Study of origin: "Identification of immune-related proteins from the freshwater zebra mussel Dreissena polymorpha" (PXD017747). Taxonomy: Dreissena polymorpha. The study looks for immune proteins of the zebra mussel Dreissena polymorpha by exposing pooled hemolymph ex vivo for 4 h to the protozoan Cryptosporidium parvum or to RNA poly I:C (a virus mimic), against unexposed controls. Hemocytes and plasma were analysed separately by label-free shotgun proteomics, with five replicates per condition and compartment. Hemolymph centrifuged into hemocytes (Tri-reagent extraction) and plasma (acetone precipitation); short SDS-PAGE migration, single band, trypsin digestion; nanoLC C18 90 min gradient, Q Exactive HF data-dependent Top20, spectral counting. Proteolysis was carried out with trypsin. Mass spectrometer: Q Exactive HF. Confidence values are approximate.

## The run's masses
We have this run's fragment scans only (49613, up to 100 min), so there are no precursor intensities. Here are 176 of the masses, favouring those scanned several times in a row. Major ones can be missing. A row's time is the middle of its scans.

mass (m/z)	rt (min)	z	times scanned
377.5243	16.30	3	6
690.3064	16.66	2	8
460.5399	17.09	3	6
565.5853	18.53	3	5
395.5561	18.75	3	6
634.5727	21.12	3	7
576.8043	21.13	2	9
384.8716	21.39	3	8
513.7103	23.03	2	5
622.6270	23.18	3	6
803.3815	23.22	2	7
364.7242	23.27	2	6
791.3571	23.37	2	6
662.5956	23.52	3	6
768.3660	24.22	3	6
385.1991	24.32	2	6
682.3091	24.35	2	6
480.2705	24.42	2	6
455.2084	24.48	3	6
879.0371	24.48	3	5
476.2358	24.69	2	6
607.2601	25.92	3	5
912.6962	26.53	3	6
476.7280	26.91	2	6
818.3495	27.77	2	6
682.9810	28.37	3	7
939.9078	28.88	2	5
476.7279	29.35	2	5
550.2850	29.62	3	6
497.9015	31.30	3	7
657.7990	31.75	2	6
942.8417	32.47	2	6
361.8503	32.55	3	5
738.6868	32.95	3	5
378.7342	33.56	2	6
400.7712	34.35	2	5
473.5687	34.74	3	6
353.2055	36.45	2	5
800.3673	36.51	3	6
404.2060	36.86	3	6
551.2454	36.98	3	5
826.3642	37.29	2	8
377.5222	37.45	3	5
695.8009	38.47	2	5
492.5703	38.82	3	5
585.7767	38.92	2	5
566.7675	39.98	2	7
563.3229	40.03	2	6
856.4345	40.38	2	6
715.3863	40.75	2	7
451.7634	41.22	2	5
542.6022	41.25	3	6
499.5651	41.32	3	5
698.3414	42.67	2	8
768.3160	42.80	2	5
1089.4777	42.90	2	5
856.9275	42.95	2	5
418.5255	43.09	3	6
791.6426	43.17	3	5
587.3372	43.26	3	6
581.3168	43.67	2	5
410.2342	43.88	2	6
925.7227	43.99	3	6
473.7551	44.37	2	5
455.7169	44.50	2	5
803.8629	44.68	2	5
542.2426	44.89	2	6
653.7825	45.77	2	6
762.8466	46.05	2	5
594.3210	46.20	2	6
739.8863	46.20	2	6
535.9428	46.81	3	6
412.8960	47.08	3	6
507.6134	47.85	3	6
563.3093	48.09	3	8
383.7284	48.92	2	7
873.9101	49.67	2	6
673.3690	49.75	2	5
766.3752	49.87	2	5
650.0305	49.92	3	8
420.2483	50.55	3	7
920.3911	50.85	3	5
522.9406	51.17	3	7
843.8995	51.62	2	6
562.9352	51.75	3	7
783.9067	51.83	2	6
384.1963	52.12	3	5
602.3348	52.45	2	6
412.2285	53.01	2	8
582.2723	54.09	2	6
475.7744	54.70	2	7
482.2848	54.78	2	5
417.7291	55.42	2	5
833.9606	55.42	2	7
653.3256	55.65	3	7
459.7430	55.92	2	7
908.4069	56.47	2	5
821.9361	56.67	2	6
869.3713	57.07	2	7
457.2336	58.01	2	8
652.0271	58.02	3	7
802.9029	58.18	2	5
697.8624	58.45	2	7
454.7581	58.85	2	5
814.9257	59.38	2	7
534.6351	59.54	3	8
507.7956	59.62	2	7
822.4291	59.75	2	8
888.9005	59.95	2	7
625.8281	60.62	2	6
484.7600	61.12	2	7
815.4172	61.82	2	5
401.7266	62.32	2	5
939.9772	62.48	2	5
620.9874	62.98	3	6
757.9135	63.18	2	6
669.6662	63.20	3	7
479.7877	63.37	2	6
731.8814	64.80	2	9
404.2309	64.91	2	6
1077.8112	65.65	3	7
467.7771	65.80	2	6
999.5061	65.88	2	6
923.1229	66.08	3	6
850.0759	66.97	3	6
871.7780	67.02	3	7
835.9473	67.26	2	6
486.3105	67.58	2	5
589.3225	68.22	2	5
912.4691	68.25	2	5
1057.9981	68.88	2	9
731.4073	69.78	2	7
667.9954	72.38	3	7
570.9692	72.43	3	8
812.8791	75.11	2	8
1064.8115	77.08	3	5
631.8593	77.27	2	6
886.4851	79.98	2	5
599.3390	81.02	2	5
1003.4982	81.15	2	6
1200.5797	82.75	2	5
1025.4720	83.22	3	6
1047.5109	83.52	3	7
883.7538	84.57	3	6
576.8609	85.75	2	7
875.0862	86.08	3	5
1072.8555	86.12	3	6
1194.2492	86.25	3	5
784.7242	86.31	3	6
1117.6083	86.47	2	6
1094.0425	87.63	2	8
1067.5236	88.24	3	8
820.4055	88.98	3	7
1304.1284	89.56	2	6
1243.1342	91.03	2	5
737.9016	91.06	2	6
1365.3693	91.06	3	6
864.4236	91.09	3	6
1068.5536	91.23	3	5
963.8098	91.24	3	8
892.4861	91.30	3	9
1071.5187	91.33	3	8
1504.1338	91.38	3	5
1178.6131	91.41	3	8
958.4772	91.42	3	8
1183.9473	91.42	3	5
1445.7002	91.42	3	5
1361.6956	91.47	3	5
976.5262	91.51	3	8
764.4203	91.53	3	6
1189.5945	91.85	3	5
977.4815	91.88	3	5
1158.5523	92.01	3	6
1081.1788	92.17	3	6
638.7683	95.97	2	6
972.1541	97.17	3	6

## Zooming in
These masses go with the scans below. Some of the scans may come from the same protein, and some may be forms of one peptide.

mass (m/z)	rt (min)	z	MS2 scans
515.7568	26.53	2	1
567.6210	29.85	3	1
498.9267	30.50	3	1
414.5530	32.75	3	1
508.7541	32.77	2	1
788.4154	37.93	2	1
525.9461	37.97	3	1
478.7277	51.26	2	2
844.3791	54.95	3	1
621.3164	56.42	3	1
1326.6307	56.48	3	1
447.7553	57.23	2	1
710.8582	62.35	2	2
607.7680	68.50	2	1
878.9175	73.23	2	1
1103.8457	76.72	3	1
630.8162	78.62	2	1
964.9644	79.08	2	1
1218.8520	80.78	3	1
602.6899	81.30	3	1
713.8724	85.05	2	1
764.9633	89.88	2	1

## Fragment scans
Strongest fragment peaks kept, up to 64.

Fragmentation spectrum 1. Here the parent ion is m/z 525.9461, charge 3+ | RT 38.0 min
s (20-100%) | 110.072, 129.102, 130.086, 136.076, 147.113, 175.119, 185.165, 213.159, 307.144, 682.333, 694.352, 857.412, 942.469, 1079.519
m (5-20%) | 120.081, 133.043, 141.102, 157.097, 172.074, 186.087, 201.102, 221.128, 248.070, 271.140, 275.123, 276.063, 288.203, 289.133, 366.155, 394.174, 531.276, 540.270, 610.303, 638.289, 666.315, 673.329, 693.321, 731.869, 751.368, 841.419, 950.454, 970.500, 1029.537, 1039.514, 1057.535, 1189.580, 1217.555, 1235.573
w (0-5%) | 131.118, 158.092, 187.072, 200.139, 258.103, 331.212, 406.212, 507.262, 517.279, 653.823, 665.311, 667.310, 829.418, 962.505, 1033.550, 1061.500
First choice: LVGSGEAIRGEISC[Carbamidomethyl]K, 0.99
Annotation:
| m/z | ion |
|---|---|
| 129.10 | y(1)-H2O |
| 130.09 | y(1)-NH3 |
| 133.04 | immonium C(cam) |
| 147.11 | y(1) |
| 185.17 | a(2) |
| 213.16 | b(2) |
| 289.13 | y(2)-H2O |
| 307.14 | y(2) |
| 394.17 | y(3) |
| 507.26 | y(4) |
| 517.28 | y(9) 2+ |
| 610.30 | y(11) 2+ |
| 653.82 | y(12) 2+ |
| 673.33 | y(13)-H2O 2+ |
| 682.33 | y(13) 2+ |
| 693.32 | y(6) |
| 731.87 | y(14) 2+ |
| 962.51 | y(8) |
| 1033.55 | y(9) |

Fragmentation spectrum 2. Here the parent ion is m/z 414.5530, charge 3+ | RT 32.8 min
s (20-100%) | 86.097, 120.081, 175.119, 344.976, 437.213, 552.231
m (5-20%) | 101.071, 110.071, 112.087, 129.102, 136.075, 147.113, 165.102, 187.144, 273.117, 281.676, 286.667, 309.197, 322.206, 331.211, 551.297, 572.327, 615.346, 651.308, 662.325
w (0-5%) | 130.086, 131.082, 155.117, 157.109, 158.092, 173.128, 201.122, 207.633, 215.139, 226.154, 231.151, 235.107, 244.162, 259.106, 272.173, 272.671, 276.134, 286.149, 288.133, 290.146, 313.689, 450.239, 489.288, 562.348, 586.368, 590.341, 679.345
First choice: RKFGTVDFDR via the M+1 peak, 0.99
Annotation:
| m/z | ion |
|---|---|
| 112.09 | immonium R-NH3 |
| 120.08 | immonium F |
| 157.11 | y(1)-H2O |
| 158.09 | y(1)-NH3 |
| 173.13 | TV-CO internal |
| 175.12 | y(1) |
| 201.12 | TV internal |
| 207.63 | b(3)-H2O 2+ |
| 273.12 | y(2)-NH3 |
| 286.67 | b(5)-H2O 2+ |
| 290.15 | y(2) |
| 437.21 | y(3) |
| 489.29 | b(4) |
| 562.35 | a(5) |
| 572.33 | b(5)-H2O |
| 590.34 | b(5) |
| 651.31 | y(5) |

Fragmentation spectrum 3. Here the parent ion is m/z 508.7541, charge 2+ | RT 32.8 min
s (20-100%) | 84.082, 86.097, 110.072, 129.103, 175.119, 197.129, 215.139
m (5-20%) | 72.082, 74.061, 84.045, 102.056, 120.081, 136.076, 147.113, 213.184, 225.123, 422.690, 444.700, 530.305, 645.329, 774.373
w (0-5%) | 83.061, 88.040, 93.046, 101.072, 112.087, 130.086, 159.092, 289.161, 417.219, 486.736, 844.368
First choice: ELEDLQNR, 0.99
Annotation:
| m/z | ion |
|---|---|
| 84.05 | immonium E-H2O |
| 86.10 | immonium L/I |
| 88.04 | immonium D |
| 101.07 | immonium Q |
| 102.06 | a(1) |
| 112.09 | immonium R-NH3 |
| 175.12 | y(1) |
| 215.14 | a(2) |
| 225.12 | b(2)-H2O |
| 289.16 | y(2) |
| 417.22 | y(3) |
| 530.31 | y(4) |
| 645.33 | y(5) |
| 774.37 | y(6) |

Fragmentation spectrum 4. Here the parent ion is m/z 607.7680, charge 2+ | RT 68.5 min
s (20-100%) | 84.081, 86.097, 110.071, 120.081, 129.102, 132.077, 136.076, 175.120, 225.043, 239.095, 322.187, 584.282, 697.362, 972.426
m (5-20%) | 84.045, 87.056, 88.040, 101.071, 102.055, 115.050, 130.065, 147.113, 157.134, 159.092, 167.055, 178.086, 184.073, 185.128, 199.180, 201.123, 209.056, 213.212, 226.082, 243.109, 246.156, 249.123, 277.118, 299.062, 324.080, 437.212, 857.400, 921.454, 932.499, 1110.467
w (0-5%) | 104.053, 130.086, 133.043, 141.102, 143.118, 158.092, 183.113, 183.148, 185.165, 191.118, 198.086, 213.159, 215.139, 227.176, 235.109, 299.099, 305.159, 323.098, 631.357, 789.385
First choice: NQDC[Carbamidomethyl]IFDFR, 0.99
Annotation:
| m/z | ion |
|---|---|
| 84.05 | immonium Q-NH3 |
| 86.10 | immonium L/I |
| 87.06 | a(1) |
| 88.04 | immonium D |
| 101.07 | immonium Q |
| 120.08 | immonium F |
| 133.04 | immonium C(cam) |
| 158.09 | y(1)-NH3 |
| 175.12 | y(1) |
| 226.08 | b(2)-NH3 |
| 243.11 | b(2) |
| 305.16 | y(2)-NH3 |
| 322.19 | y(2) |
| 437.21 | y(3) |
| 584.28 | y(4) |
| 697.36 | y(5) |
| 857.40 | y(6) |
| 972.43 | y(7) |

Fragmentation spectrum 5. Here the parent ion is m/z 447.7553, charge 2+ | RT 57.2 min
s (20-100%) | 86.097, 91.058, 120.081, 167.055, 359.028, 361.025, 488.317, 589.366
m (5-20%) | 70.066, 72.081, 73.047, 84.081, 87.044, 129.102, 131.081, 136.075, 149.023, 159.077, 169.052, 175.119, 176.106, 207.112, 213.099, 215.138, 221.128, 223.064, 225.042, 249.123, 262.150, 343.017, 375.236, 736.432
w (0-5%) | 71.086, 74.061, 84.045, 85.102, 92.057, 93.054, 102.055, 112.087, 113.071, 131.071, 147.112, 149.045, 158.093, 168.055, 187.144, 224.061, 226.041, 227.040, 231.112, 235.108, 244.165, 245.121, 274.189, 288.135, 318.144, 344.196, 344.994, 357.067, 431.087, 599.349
First choice: ASFTLLSR, 0.95
Annotation:
| m/z | ion |
|---|---|
| 74.06 | immonium T |
| 86.10 | immonium L/I |
| 112.09 | immonium R-NH3 |
| 120.08 | immonium F |
| 131.08 | a(2) |
| 158.09 | y(1)-NH3 |
| 159.08 | b(2) |
| 175.12 | y(1) |
| 245.12 | y(2)-NH3 |
| 262.15 | y(2) |
| 288.14 | b(3)-H2O |
| 375.24 | y(3) |
| 488.32 | y(4) |
| 589.37 | y(5) |
| 736.43 | y(6) |

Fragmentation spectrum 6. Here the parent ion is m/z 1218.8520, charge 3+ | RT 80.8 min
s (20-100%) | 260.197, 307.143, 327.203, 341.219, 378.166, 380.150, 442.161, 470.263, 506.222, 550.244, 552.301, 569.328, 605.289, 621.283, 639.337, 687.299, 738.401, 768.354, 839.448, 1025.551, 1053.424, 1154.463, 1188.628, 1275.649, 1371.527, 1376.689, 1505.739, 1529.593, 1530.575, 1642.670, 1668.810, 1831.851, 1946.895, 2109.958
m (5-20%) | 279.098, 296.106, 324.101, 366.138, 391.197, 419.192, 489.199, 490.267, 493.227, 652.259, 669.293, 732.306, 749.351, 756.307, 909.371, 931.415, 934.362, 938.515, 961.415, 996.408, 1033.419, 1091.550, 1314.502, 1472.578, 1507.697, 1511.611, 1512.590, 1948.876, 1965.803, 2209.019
First choice: NILEVSC[Carbamidomethyl]PM[Oxidation]GC[Carbamidomethyl]LQSVC[Carbamidomethyl]FIGTGC[Carbamidomethyl]TGSC[Carbamidomethyl]QAGWC[Carbamidomethyl]K via the M+1 peak, 0.90; NILEVSC[Carbamidomethyl]PM[Oxidation]GC[Carbamidomethyl]LQ[Deamidated]SVC[Carbamidomethyl]FIGTGC[Carbamidomethyl]TGSC[Carbamidomethyl]QAGWC[Carbamidomethyl]K, 0.05
Annotation (best match):
| m/z | ion |
|---|---|
| 307.14 | y(2) |
| 341.22 | b(3) |
| 470.26 | b(4) |
| 493.23 | y(3) |
| 550.24 | y(4) |
| 552.30 | b(5)-NH3 |
| 569.33 | b(5) |
| 621.28 | y(5) |
| 639.34 | b(6)-NH3 |
| 732.31 | y(6)-NH3 |
| 749.35 | y(6) |
| 756.31 | y(14)-H2O 2+ |
| 909.37 | y(7) |
| 996.41 | y(8) |
| 1053.42 | y(9) |
| 1154.46 | y(10) |
| 1314.50 | y(11) |
| 1371.53 | y(12) |
| 1472.58 | y(13) |
| 1529.59 | y(14) |
| 1642.67 | y(15) |

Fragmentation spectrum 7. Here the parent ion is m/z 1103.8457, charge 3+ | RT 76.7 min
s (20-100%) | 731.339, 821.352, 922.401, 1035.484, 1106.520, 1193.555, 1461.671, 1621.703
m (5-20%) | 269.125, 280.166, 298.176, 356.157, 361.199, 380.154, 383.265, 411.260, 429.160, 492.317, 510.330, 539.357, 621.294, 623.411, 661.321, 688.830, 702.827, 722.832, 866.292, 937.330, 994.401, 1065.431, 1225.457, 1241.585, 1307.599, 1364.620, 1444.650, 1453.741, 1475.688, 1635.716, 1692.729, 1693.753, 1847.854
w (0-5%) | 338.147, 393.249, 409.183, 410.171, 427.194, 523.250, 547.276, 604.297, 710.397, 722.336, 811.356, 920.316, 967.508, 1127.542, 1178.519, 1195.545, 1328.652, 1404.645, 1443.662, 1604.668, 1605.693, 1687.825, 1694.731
First choice: GHMNPFKANFPYAGATPGTHDMYEVGDLSGK, 0.25; NSHAAGTGTESVQLGC[Carbamidomethyl]SDIASDAHISKRM[Oxidation]HR, 0.15
Annotation (best match):
| m/z | ion |
|---|---|
| 621.29 | b(11) 2+ |
| 702.83 | b(12) 2+ |
| 1106.52 | b(21) 2+ |
| 1195.55 | y(11)-H2O |
| 1241.59 | b(11) |
| 1404.65 | b(12) |
| 1444.65 | b(27)-H2O 2+ |
| 1475.69 | b(13) |
| 1605.69 | y(15) |

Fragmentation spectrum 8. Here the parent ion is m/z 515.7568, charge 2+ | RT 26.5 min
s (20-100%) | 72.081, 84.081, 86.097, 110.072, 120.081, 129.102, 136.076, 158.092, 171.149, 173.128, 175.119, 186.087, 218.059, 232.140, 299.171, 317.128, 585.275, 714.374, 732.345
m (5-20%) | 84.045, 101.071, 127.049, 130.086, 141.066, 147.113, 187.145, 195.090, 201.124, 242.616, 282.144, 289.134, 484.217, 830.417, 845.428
First choice: NALFTHDGR, 0.99
Annotation:
| m/z | ion |
|---|---|
| 86.10 | immonium L/I |
| 110.07 | immonium H |
| 120.08 | immonium F |
| 158.09 | a(2) |
| 175.12 | y(1) |
| 186.09 | b(2) |
| 232.14 | y(2) |
| 242.62 | y(4) 2+ |
| 282.14 | b(3)-NH3 |
| 299.17 | b(3) |
| 585.28 | y(5) |
| 732.35 | y(6) |
| 845.43 | y(7) |

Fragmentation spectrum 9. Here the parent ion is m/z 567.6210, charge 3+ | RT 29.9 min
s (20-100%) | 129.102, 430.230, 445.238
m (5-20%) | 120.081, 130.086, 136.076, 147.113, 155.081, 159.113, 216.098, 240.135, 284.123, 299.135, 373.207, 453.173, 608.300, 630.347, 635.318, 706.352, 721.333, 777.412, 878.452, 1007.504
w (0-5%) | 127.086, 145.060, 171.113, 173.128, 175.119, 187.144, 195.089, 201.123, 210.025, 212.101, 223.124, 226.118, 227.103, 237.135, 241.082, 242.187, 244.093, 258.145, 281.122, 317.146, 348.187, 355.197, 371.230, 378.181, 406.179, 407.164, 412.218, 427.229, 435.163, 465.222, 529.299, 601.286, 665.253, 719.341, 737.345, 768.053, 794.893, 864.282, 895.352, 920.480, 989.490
First choice: LKEEGHETFTVGPEK, 0.99
Annotation:
| m/z | ion |
|---|---|
| 120.08 | immonium F |
| 129.10 | y(1)-H2O |
| 130.09 | y(1)-NH3 |
| 147.11 | y(1) |
| 242.19 | b(2) |
| 258.15 | y(2)-H2O |
| 284.12 | GPE internal |
| 355.20 | y(3)-H2O |
| 371.23 | b(3) |
| 373.21 | y(3) |
| 412.22 | y(4)-H2O |
| 430.23 | y(4) |
| 453.17 | EEGH internal |
| 529.30 | y(5) |
| 630.35 | y(6) |
| 721.33 | y(13)-H2O 2+ |
| 777.41 | y(7) |
| 878.45 | y(8) |
| 989.49 | y(9)-H2O |
| 1007.50 | y(9) |

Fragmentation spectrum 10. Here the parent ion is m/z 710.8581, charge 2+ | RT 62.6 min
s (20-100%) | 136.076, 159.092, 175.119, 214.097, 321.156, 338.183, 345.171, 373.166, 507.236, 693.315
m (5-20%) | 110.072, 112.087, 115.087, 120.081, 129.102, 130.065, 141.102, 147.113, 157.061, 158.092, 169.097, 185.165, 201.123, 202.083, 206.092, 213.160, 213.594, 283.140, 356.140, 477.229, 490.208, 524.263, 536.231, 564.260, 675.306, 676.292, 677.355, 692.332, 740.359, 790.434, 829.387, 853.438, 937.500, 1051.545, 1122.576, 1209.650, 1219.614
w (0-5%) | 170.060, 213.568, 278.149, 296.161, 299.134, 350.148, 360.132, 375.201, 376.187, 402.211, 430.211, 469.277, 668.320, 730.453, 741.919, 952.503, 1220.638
First choice: SNPANFLLSTNDK, 0.90
Annotation:
| m/z | ion |
|---|---|
| 120.08 | immonium F |
| 129.10 | y(1)-H2O |
| 147.11 | y(1) |
| 202.08 | b(2) |
| 299.13 | b(3) |
| 376.19 | y(3) |
| 477.23 | y(4) |
| 564.26 | y(5) |
| 677.36 | y(6) |
| 790.43 | y(7) |
| 937.50 | y(8) |
| 1051.55 | y(9) |
| 1122.58 | y(10) |
| 1219.61 | y(11) |
Probably mixed in: LVGSIVLTTYNNK, charge 2, m/z 711.40; its peaks: b(2) 213.16, y(3) 375.20, y(6) 740.36, y(7) 853.44, y(8) 952.50, y(11) 1209.65

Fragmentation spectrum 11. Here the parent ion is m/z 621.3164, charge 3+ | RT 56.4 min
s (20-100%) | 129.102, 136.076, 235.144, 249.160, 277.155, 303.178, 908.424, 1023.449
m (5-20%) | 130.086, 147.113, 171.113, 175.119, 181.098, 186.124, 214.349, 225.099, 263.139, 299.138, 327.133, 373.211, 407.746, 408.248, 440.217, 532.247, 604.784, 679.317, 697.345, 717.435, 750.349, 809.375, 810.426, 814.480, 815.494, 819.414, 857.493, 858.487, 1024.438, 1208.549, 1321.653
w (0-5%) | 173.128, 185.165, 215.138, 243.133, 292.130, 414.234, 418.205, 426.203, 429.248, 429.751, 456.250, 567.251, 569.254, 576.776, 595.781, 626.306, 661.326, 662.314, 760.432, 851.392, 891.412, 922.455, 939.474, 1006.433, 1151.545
First choice: SHNLDLELEIAC[Carbamidomethyl]YRK via the M+1 peak, 0.99
Annotation:
| m/z | ion |
|---|---|
| 129.10 | y(1)-H2O |
| 130.09 | y(1)-NH3 |
| 136.08 | immonium Y |
| 147.11 | y(1) |
| 225.10 | b(2) |
| 567.25 | b(5) |
| 626.31 | y(4) |
| 662.31 | b(6)-H2O |
| 697.35 | y(5) |
| 809.38 | b(7) |
| 810.43 | y(6) |
| 922.46 | b(8) |
| 939.47 | y(7) |

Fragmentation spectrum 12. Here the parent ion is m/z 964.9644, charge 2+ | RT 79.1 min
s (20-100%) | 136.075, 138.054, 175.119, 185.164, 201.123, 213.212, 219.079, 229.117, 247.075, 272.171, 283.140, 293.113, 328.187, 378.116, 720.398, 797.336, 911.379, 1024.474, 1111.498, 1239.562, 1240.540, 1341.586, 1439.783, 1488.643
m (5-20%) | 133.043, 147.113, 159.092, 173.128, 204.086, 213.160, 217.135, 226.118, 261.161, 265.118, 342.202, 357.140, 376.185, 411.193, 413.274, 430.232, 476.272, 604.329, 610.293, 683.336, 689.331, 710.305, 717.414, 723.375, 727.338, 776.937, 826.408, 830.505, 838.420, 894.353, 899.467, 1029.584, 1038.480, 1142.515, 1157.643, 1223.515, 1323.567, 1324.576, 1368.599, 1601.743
First choice: VLDLFTESINSNC[Carbamidomethyl]NFR, 0.99
Annotation:
| m/z | ion |
|---|---|
| 133.04 | immonium C(cam) |
| 173.13 | SI-CO internal |
| 175.12 | y(1) |
| 185.16 | a(2) |
| 201.12 | SI internal |
| 213.16 | b(2) |
| 229.12 | LD internal |
| 261.16 | LF internal |
| 328.19 | b(3) |
| 342.20 | LDL internal |
| 376.19 | DLF internal |
| 710.31 | y(5) |
| 797.34 | y(6) |
| 894.35 | y(7)-NH3 |
| 911.38 | y(7) |
| 1111.50 | y(9) |
| 1223.52 | y(10)-NH3 |
| 1240.54 | y(10) |
| 1323.57 | y(11)-H2O |
| 1324.58 | y(11)-H2O isotope |
| 1341.59 | y(11) |
| 1488.64 | y(12) |
| 1601.74 | y(13) |

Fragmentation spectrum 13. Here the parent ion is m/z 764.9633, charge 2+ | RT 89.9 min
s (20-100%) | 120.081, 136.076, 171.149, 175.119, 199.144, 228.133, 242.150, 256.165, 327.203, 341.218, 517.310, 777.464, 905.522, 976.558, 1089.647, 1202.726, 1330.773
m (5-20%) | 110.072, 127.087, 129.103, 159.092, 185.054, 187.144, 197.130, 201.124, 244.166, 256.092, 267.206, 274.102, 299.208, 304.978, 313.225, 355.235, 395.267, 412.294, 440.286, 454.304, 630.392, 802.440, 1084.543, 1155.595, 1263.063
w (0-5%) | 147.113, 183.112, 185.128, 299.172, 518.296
First choice: VVGALIAQFITQLR, 0.99
Annotation:
| m/z | ion |
|---|---|
| 120.08 | immonium F |
| 171.15 | a(2) |
| 175.12 | y(1) |
| 185.13 | AL internal |
| 199.14 | b(2) |
| 228.13 | VGA internal |
| 242.15 | QL internal |
| 256.17 | b(3) |
| 299.21 | a(4) |
| 327.20 | b(4) |
| 341.22 | VGAL internal |
| 355.24 | GALI internal |
| 412.29 | a(5) |
| 440.29 | b(5) |
| 517.31 | y(4) |
| 630.39 | y(5) |
| 777.46 | y(6) |
| 905.52 | y(7) |
| 976.56 | y(8) |
| 1089.65 | y(9) |
| 1202.73 | y(10) |
| 1330.77 | y(12) |

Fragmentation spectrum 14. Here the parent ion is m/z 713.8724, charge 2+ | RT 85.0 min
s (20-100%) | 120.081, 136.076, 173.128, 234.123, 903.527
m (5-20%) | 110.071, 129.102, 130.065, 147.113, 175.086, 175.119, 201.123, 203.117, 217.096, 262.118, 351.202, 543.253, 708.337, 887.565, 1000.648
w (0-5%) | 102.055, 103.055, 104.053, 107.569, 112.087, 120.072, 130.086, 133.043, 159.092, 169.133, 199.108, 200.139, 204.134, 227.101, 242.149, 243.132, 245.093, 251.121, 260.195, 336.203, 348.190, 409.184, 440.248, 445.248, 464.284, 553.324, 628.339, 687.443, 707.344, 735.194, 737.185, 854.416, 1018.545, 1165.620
First choice: NFFDPTLQLFGK, 0.99
Annotation:
| m/z | ion |
|---|---|
| 120.08 | immonium F |
| 129.10 | y(1)-H2O |
| 130.09 | y(1)-NH3 |
| 147.11 | y(1) |
| 199.11 | PT internal |
| 204.13 | y(2) |
| 234.12 | a(2) |
| 242.15 | LQ internal |
| 245.09 | b(2)-NH3 |
| 262.12 | b(2) |
| 351.20 | y(3) |
| 409.18 | b(3) |
| 440.25 | PTLQ internal |
| 464.28 | y(4) |
| 903.53 | y(8) |
| 1018.55 | y(9) |
| 1165.62 | y(10) |

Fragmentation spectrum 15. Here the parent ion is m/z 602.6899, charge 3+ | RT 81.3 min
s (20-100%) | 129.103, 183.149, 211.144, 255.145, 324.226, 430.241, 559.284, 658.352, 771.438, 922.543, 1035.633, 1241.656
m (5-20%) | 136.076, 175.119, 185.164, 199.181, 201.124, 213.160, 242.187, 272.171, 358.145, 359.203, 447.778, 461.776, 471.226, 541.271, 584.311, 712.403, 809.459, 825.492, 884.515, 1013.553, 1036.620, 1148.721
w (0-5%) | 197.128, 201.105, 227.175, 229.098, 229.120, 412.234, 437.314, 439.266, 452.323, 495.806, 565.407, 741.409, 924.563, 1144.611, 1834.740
First choice: IPLLKPMELLVEASPR, 0.99
Annotation:
| m/z | ion |
|---|---|
| 175.12 | y(1) |
| 183.15 | a(2) |
| 185.16 | LV-CO internal |
| 199.18 | LL-CO internal |
| 201.12 | VE-CO internal |
| 211.14 | b(2) |
| 213.16 | LV internal |
| 227.18 | LL internal |
| 229.12 | VE internal |
| 242.19 | LK internal |
| 255.15 | y(2)-NH3 |
| 272.17 | y(2) |
| 324.23 | b(3) |
| 358.15 | PME internal |
| 359.20 | y(3) |
| 412.23 | y(4)-H2O |
| 430.24 | y(4) |
| 437.31 | b(4) |
| 452.32 | PLLK internal |
| 461.78 | b(8) 2+ |
| 471.23 | PMEL internal |
| 541.27 | y(5)-H2O |
| 559.28 | y(5) |
| 565.41 | b(5) |
| 584.31 | PMELL internal |
| 658.35 | y(6) |
| 771.44 | y(7) |
| 884.52 | y(8) |
| 922.54 | b(8) |
| 1013.55 | y(9) |
| 1035.63 | b(9) |
| 1144.61 | y(10) |
| 1148.72 | b(10) |
| 1241.66 | y(11) |

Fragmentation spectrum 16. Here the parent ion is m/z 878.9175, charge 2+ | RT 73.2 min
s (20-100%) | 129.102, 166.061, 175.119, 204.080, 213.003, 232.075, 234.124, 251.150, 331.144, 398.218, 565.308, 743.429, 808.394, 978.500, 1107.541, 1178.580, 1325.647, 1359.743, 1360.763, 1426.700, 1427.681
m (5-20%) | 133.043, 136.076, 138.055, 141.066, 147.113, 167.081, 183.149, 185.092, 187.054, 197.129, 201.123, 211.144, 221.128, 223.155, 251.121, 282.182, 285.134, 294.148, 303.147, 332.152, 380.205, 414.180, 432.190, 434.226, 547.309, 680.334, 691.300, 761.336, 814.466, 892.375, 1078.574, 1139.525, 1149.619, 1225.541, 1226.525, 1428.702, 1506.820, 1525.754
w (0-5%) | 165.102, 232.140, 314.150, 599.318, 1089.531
First choice: C[Carbamidomethyl]AVTFAEVAQDGSFVR, 0.99
Annotation:
| m/z | ion |
|---|---|
| 133.04 | a(1) |
| 175.12 | y(1) |
| 201.12 | VT internal |
| 204.08 | a(2) |
| 232.08 | b(2) |
| 303.15 | a(3) |
| 331.14 | b(3) |
| 414.18 | b(4)-H2O |
| 432.19 | b(4) |
| 565.31 | y(5) |
| 680.33 | y(6) |
| 808.39 | y(7) |
| 978.50 | y(9) |
| 1089.53 | y(10)-H2O |
| 1107.54 | y(10) |
| 1178.58 | y(11) |
| 1325.65 | y(12) |
| 1426.70 | y(13) |
| 1525.75 | y(14) |
Probably mixed in: IHFPLATYAPVISAEK, charge 2, m/z 878.99; its peaks: y(1) 147.11, b(2) 251.15, b(3) 398.22, y(4) 434.23, y(5) 547.31, y(7) 743.43, y(8) 814.47, y(10) 1078.57, y(11) 1149.62, y(13) 1359.74, y(14) 1506.82

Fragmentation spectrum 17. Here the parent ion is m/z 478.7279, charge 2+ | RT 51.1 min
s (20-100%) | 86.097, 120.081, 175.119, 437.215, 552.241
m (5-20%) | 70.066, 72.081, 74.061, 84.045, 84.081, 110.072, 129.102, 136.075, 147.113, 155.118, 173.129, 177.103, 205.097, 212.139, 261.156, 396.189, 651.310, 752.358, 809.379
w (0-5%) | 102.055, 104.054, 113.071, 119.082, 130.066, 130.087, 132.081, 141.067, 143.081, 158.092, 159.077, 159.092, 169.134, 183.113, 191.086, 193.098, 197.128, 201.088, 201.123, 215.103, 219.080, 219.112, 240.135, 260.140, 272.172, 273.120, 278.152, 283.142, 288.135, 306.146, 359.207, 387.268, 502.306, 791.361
First choice: FGTVDFDR, 0.99
Annotation:
| m/z | ion |
|---|---|
| 72.08 | immonium V |
| 74.06 | immonium T |
| 120.08 | immonium F |
| 141.07 | GT-H2O internal |
| 158.09 | y(1)-NH3 |
| 159.08 | GT internal |
| 173.13 | TV-CO internal |
| 175.12 | y(1) |
| 177.10 | a(2) |
| 183.11 | TV-H2O internal |
| 201.12 | TV internal |
| 205.10 | b(2) |
| 215.10 | VD internal |
| 273.12 | y(2)-NH3 |
| 278.15 | a(3) |
| 288.14 | b(3)-H2O |
| 306.15 | b(3) |
| 396.19 | y(7)-H2O 2+ |
| 437.22 | y(3) |
| 552.24 | y(4) |
| 651.31 | y(5) |
| 752.36 | y(6) |
| 791.36 | y(7)-H2O |
| 809.38 | y(7) |

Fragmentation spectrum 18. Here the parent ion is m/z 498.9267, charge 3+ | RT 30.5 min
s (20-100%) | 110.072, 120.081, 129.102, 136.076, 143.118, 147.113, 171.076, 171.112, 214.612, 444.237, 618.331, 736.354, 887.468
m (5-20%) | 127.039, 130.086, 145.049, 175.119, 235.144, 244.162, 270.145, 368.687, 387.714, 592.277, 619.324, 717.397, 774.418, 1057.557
First choice: not identified

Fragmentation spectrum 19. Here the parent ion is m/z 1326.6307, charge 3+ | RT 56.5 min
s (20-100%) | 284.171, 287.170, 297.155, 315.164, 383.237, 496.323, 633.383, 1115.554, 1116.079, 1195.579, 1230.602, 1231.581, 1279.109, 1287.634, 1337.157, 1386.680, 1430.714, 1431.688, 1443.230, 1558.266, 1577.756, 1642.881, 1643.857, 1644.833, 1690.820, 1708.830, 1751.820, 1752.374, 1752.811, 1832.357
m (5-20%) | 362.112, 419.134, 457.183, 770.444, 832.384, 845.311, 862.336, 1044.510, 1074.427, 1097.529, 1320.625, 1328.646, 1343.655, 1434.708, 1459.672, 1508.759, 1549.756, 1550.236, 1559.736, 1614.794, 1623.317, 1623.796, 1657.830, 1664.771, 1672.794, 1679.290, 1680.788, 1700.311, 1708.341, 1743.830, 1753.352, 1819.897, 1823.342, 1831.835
First choice: not identified

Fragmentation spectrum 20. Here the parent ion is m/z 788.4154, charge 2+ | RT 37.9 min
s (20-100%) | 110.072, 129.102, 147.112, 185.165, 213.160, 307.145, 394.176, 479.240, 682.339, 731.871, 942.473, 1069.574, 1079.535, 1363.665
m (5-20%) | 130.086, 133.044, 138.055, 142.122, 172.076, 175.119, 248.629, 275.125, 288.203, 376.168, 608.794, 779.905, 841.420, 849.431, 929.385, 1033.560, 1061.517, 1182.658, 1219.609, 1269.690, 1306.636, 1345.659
Same neutral mass as scan 1, in a different charge state and at about the same time. The peaks in common include scan 1's b(2), y(1), y(2), y(3), y(9), y(13) 2+ and y(14) 2+.
First choice: LVGSGEAIRGEISC[Carbamidomethyl]K, 0.99
Annotation:
| m/z | ion |
|---|---|
| 129.10 | y(1)-H2O |
| 130.09 | y(1)-NH3 |
| 133.04 | immonium C(cam) |
| 147.11 | y(1) |
| 185.17 | a(2) |
| 213.16 | b(2) |
| 307.15 | y(2) |
| 376.17 | y(3)-H2O |
| 394.18 | y(3) |
| 682.34 | y(13) 2+ |
| 731.87 | y(14) 2+ |
| 779.91 | precursor-NH3 2+ |
| 849.43 | y(7) |
| 1033.56 | y(9) |
| 1069.57 | b(11) |
| 1182.66 | b(12) |
| 1219.61 | y(11) |
| 1269.69 | b(13) |
| 1306.64 | y(12) |
| 1345.66 | y(13)-H2O |
| 1363.67 | y(13) |

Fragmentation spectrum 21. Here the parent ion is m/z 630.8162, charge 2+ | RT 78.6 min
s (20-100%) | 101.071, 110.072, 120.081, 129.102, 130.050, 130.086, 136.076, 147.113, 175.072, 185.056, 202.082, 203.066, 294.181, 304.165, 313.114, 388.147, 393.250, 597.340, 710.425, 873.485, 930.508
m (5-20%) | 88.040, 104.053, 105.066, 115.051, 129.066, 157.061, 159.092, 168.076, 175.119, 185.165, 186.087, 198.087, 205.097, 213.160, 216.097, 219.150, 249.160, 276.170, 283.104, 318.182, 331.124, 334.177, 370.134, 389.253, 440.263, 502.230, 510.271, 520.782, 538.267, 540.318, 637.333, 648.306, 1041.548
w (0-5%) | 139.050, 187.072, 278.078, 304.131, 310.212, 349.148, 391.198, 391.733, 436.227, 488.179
First choice: DSQGYIGFVFK, 0.99
Annotation:
| m/z | ion |
|---|---|
| 88.04 | a(1) |
| 101.07 | immonium Q |
| 120.08 | immonium F |
| 129.10 | y(1)-H2O |
| 130.09 | y(1)-NH3 |
| 136.08 | immonium Y |
| 147.11 | y(1) |
| 175.07 | a(2) |
| 185.06 | b(2)-H2O |
| 186.09 | QG internal |
| 198.09 | SQ-H2O internal |
| 203.07 | b(2) |
| 205.10 | GF internal |
| 216.10 | SQ internal |
| 276.17 | y(2)-H2O |
| 294.18 | y(2) |
| 304.17 | GFV internal |
| 313.11 | b(3)-H2O |
| 318.18 | IGF internal |
| 331.12 | b(3) |
| 334.18 | GYI internal |
| 349.15 | QGY internal |
| 370.13 | b(4)-H2O |
| 388.15 | b(4) |
| 391.20 | GYIG internal |
| 393.25 | y(3) |
| 540.32 | y(4) |
| 597.34 | y(5) |
| 710.43 | y(6) |
| 873.49 | y(7) |
| 930.51 | y(8) |
| 1041.55 | y(9)-NH3 |

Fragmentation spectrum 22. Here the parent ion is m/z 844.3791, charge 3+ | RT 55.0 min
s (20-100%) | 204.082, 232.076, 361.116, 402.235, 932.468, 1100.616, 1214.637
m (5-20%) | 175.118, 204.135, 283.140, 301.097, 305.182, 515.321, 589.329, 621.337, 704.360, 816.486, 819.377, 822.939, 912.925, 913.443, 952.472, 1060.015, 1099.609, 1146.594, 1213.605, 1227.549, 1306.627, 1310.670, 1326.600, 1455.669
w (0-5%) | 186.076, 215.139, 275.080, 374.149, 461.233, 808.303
First choice: ASC[Carbamidomethyl]NSWGTGNGEYTLLDDKANEK via the M+1 peak, 0.90
Annotation:
| m/z | ion |
|---|---|
| 301.10 | b(3)-H2O |
| 461.23 | y(4) |
| 589.33 | y(5) |
| 704.36 | y(6) |
| 819.38 | y(7) |
| 912.93 | y(17) 2+ |
| 932.47 | y(8) |
| 1146.59 | y(10) |

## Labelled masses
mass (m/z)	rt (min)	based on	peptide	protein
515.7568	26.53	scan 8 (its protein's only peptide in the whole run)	NALFTHDGR	Serine-threonine kinase receptor-associated protein (A0A9D4CLP5) (rests on one peptide)
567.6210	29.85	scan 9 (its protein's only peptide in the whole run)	LKEEGHETFTVGPEK	DJ-1/PfpI domain-containing protein (A0A9D4R014) (rests on one peptide)
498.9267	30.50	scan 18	unknown	-
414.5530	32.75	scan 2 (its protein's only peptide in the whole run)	RKFGTVDFDR via the M+1 peak	Fibrinogen C-terminal domain-containing protein (A0A9D4MND7) (rests on one peptide)
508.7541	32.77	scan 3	ELEDLQNR	Uncharacterized protein (A0A9D4FC52)
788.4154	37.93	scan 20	LVGSGEAIRGEISC[Carbamidomethyl]K	Inorganic pyrophosphatase (A0A9D4LPG1)
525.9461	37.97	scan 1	LVGSGEAIRGEISC[Carbamidomethyl]K	Inorganic pyrophosphatase (A0A9D4LPG1)
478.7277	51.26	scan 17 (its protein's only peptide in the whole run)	FGTVDFDR	Fibrinogen C-terminal domain-containing protein (A0A9D4MND7) (rests on one peptide)
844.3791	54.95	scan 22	ASC[Carbamidomethyl]NSWGTGNGEYTLLDDKANEK via the M+1 peak	Uncharacterized protein (A0A9D4FC52)
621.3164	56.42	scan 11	SHNLDLELEIAC[Carbamidomethyl]YRK via the M+1 peak	Uncharacterized protein (A0A9D4FC52)
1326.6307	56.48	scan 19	unknown	-
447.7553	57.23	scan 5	ASFTLLSR	Uncharacterized protein (A0A9D4HDK9)
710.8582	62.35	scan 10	SNPANFLLSTNDK	Serine/threonine-protein phosphatase 2A 55 kDa regulatory subunit B (A0A9D4LEL6)
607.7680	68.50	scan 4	NQDC[Carbamidomethyl]IFDFR	Uncharacterized protein (A0A9D4HDK9)
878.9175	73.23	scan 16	C[Carbamidomethyl]AVTFAEVAQDGSFVR	Uncharacterized protein (A0A9D4FC52)
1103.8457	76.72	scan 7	GHMNPFKANFPYAGATPGTHDMYEVGDLSGK (only a guess)	Superoxide dismutase copper/zinc binding domain-containing protein (A0A9D4EWW4), if the peptide is right
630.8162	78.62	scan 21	DSQGYIGFVFK	PDZ domain-containing protein (A0A9D3Y9V6)
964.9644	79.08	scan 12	VLDLFTESINSNC[Carbamidomethyl]NFR	Lipase domain-containing protein (A0A9D4BM80)
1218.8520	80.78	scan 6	NILEVSC[Carbamidomethyl]PM[Oxidation]GC[Carbamidomethyl]LQSVC[Carbamidomethyl]FIGTGC[Carbamidomethyl]TGSC[Carbamidomethyl]QAGWC[Carbamidomethyl]K via the M+1 peak	Uncharacterized protein (A0A9D4L074)
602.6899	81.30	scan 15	IPLLKPMELLVEASPR	Serine/threonine-protein phosphatase 2A 55 kDa regulatory subunit B (A0A9D4LEL6)
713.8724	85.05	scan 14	NFFDPTLQLFGK	Superoxide dismutase copper/zinc binding domain-containing protein (A0A9D4EWW4)
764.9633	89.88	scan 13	VVGALIAQFITQLR	Lipase domain-containing protein (A0A9D4BM80)

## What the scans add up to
- Scans 2 and 17: 2 peptides of Fibrinogen C-terminal domain-containing protein (DPMN_003183, A0A9D4MND7). These scans cover residues 137-146 of its 173 residues.
- Scans 3, 11, 16 and 22: 4 peptides of Uncharacterized protein (DPMN_148574, A0A9D4FC52). These scans cover residues 84-91, 129-143, 231-246 and 309-331 of its 342 residues.
- Scans 4 and 5: 2 peptides of Uncharacterized protein (DPMN_104686, A0A9D4HDK9). These scans cover residues 397-404 and 872-880 of its 1026 residues.
- Scans 10 and 15: 2 peptides of Serine/threonine-protein phosphatase 2A 55 kDa regulatory subunit B (DPMN_098392, A0A9D4LEL6). These scans cover residues 148-160 and 197-212 of its 489 residues.
- Scans 12 and 13: 2 peptides of Lipase domain-containing protein (DPMN_085762, A0A9D4BM80). These scans cover residues 146-159 and 288-303 of its 355 residues.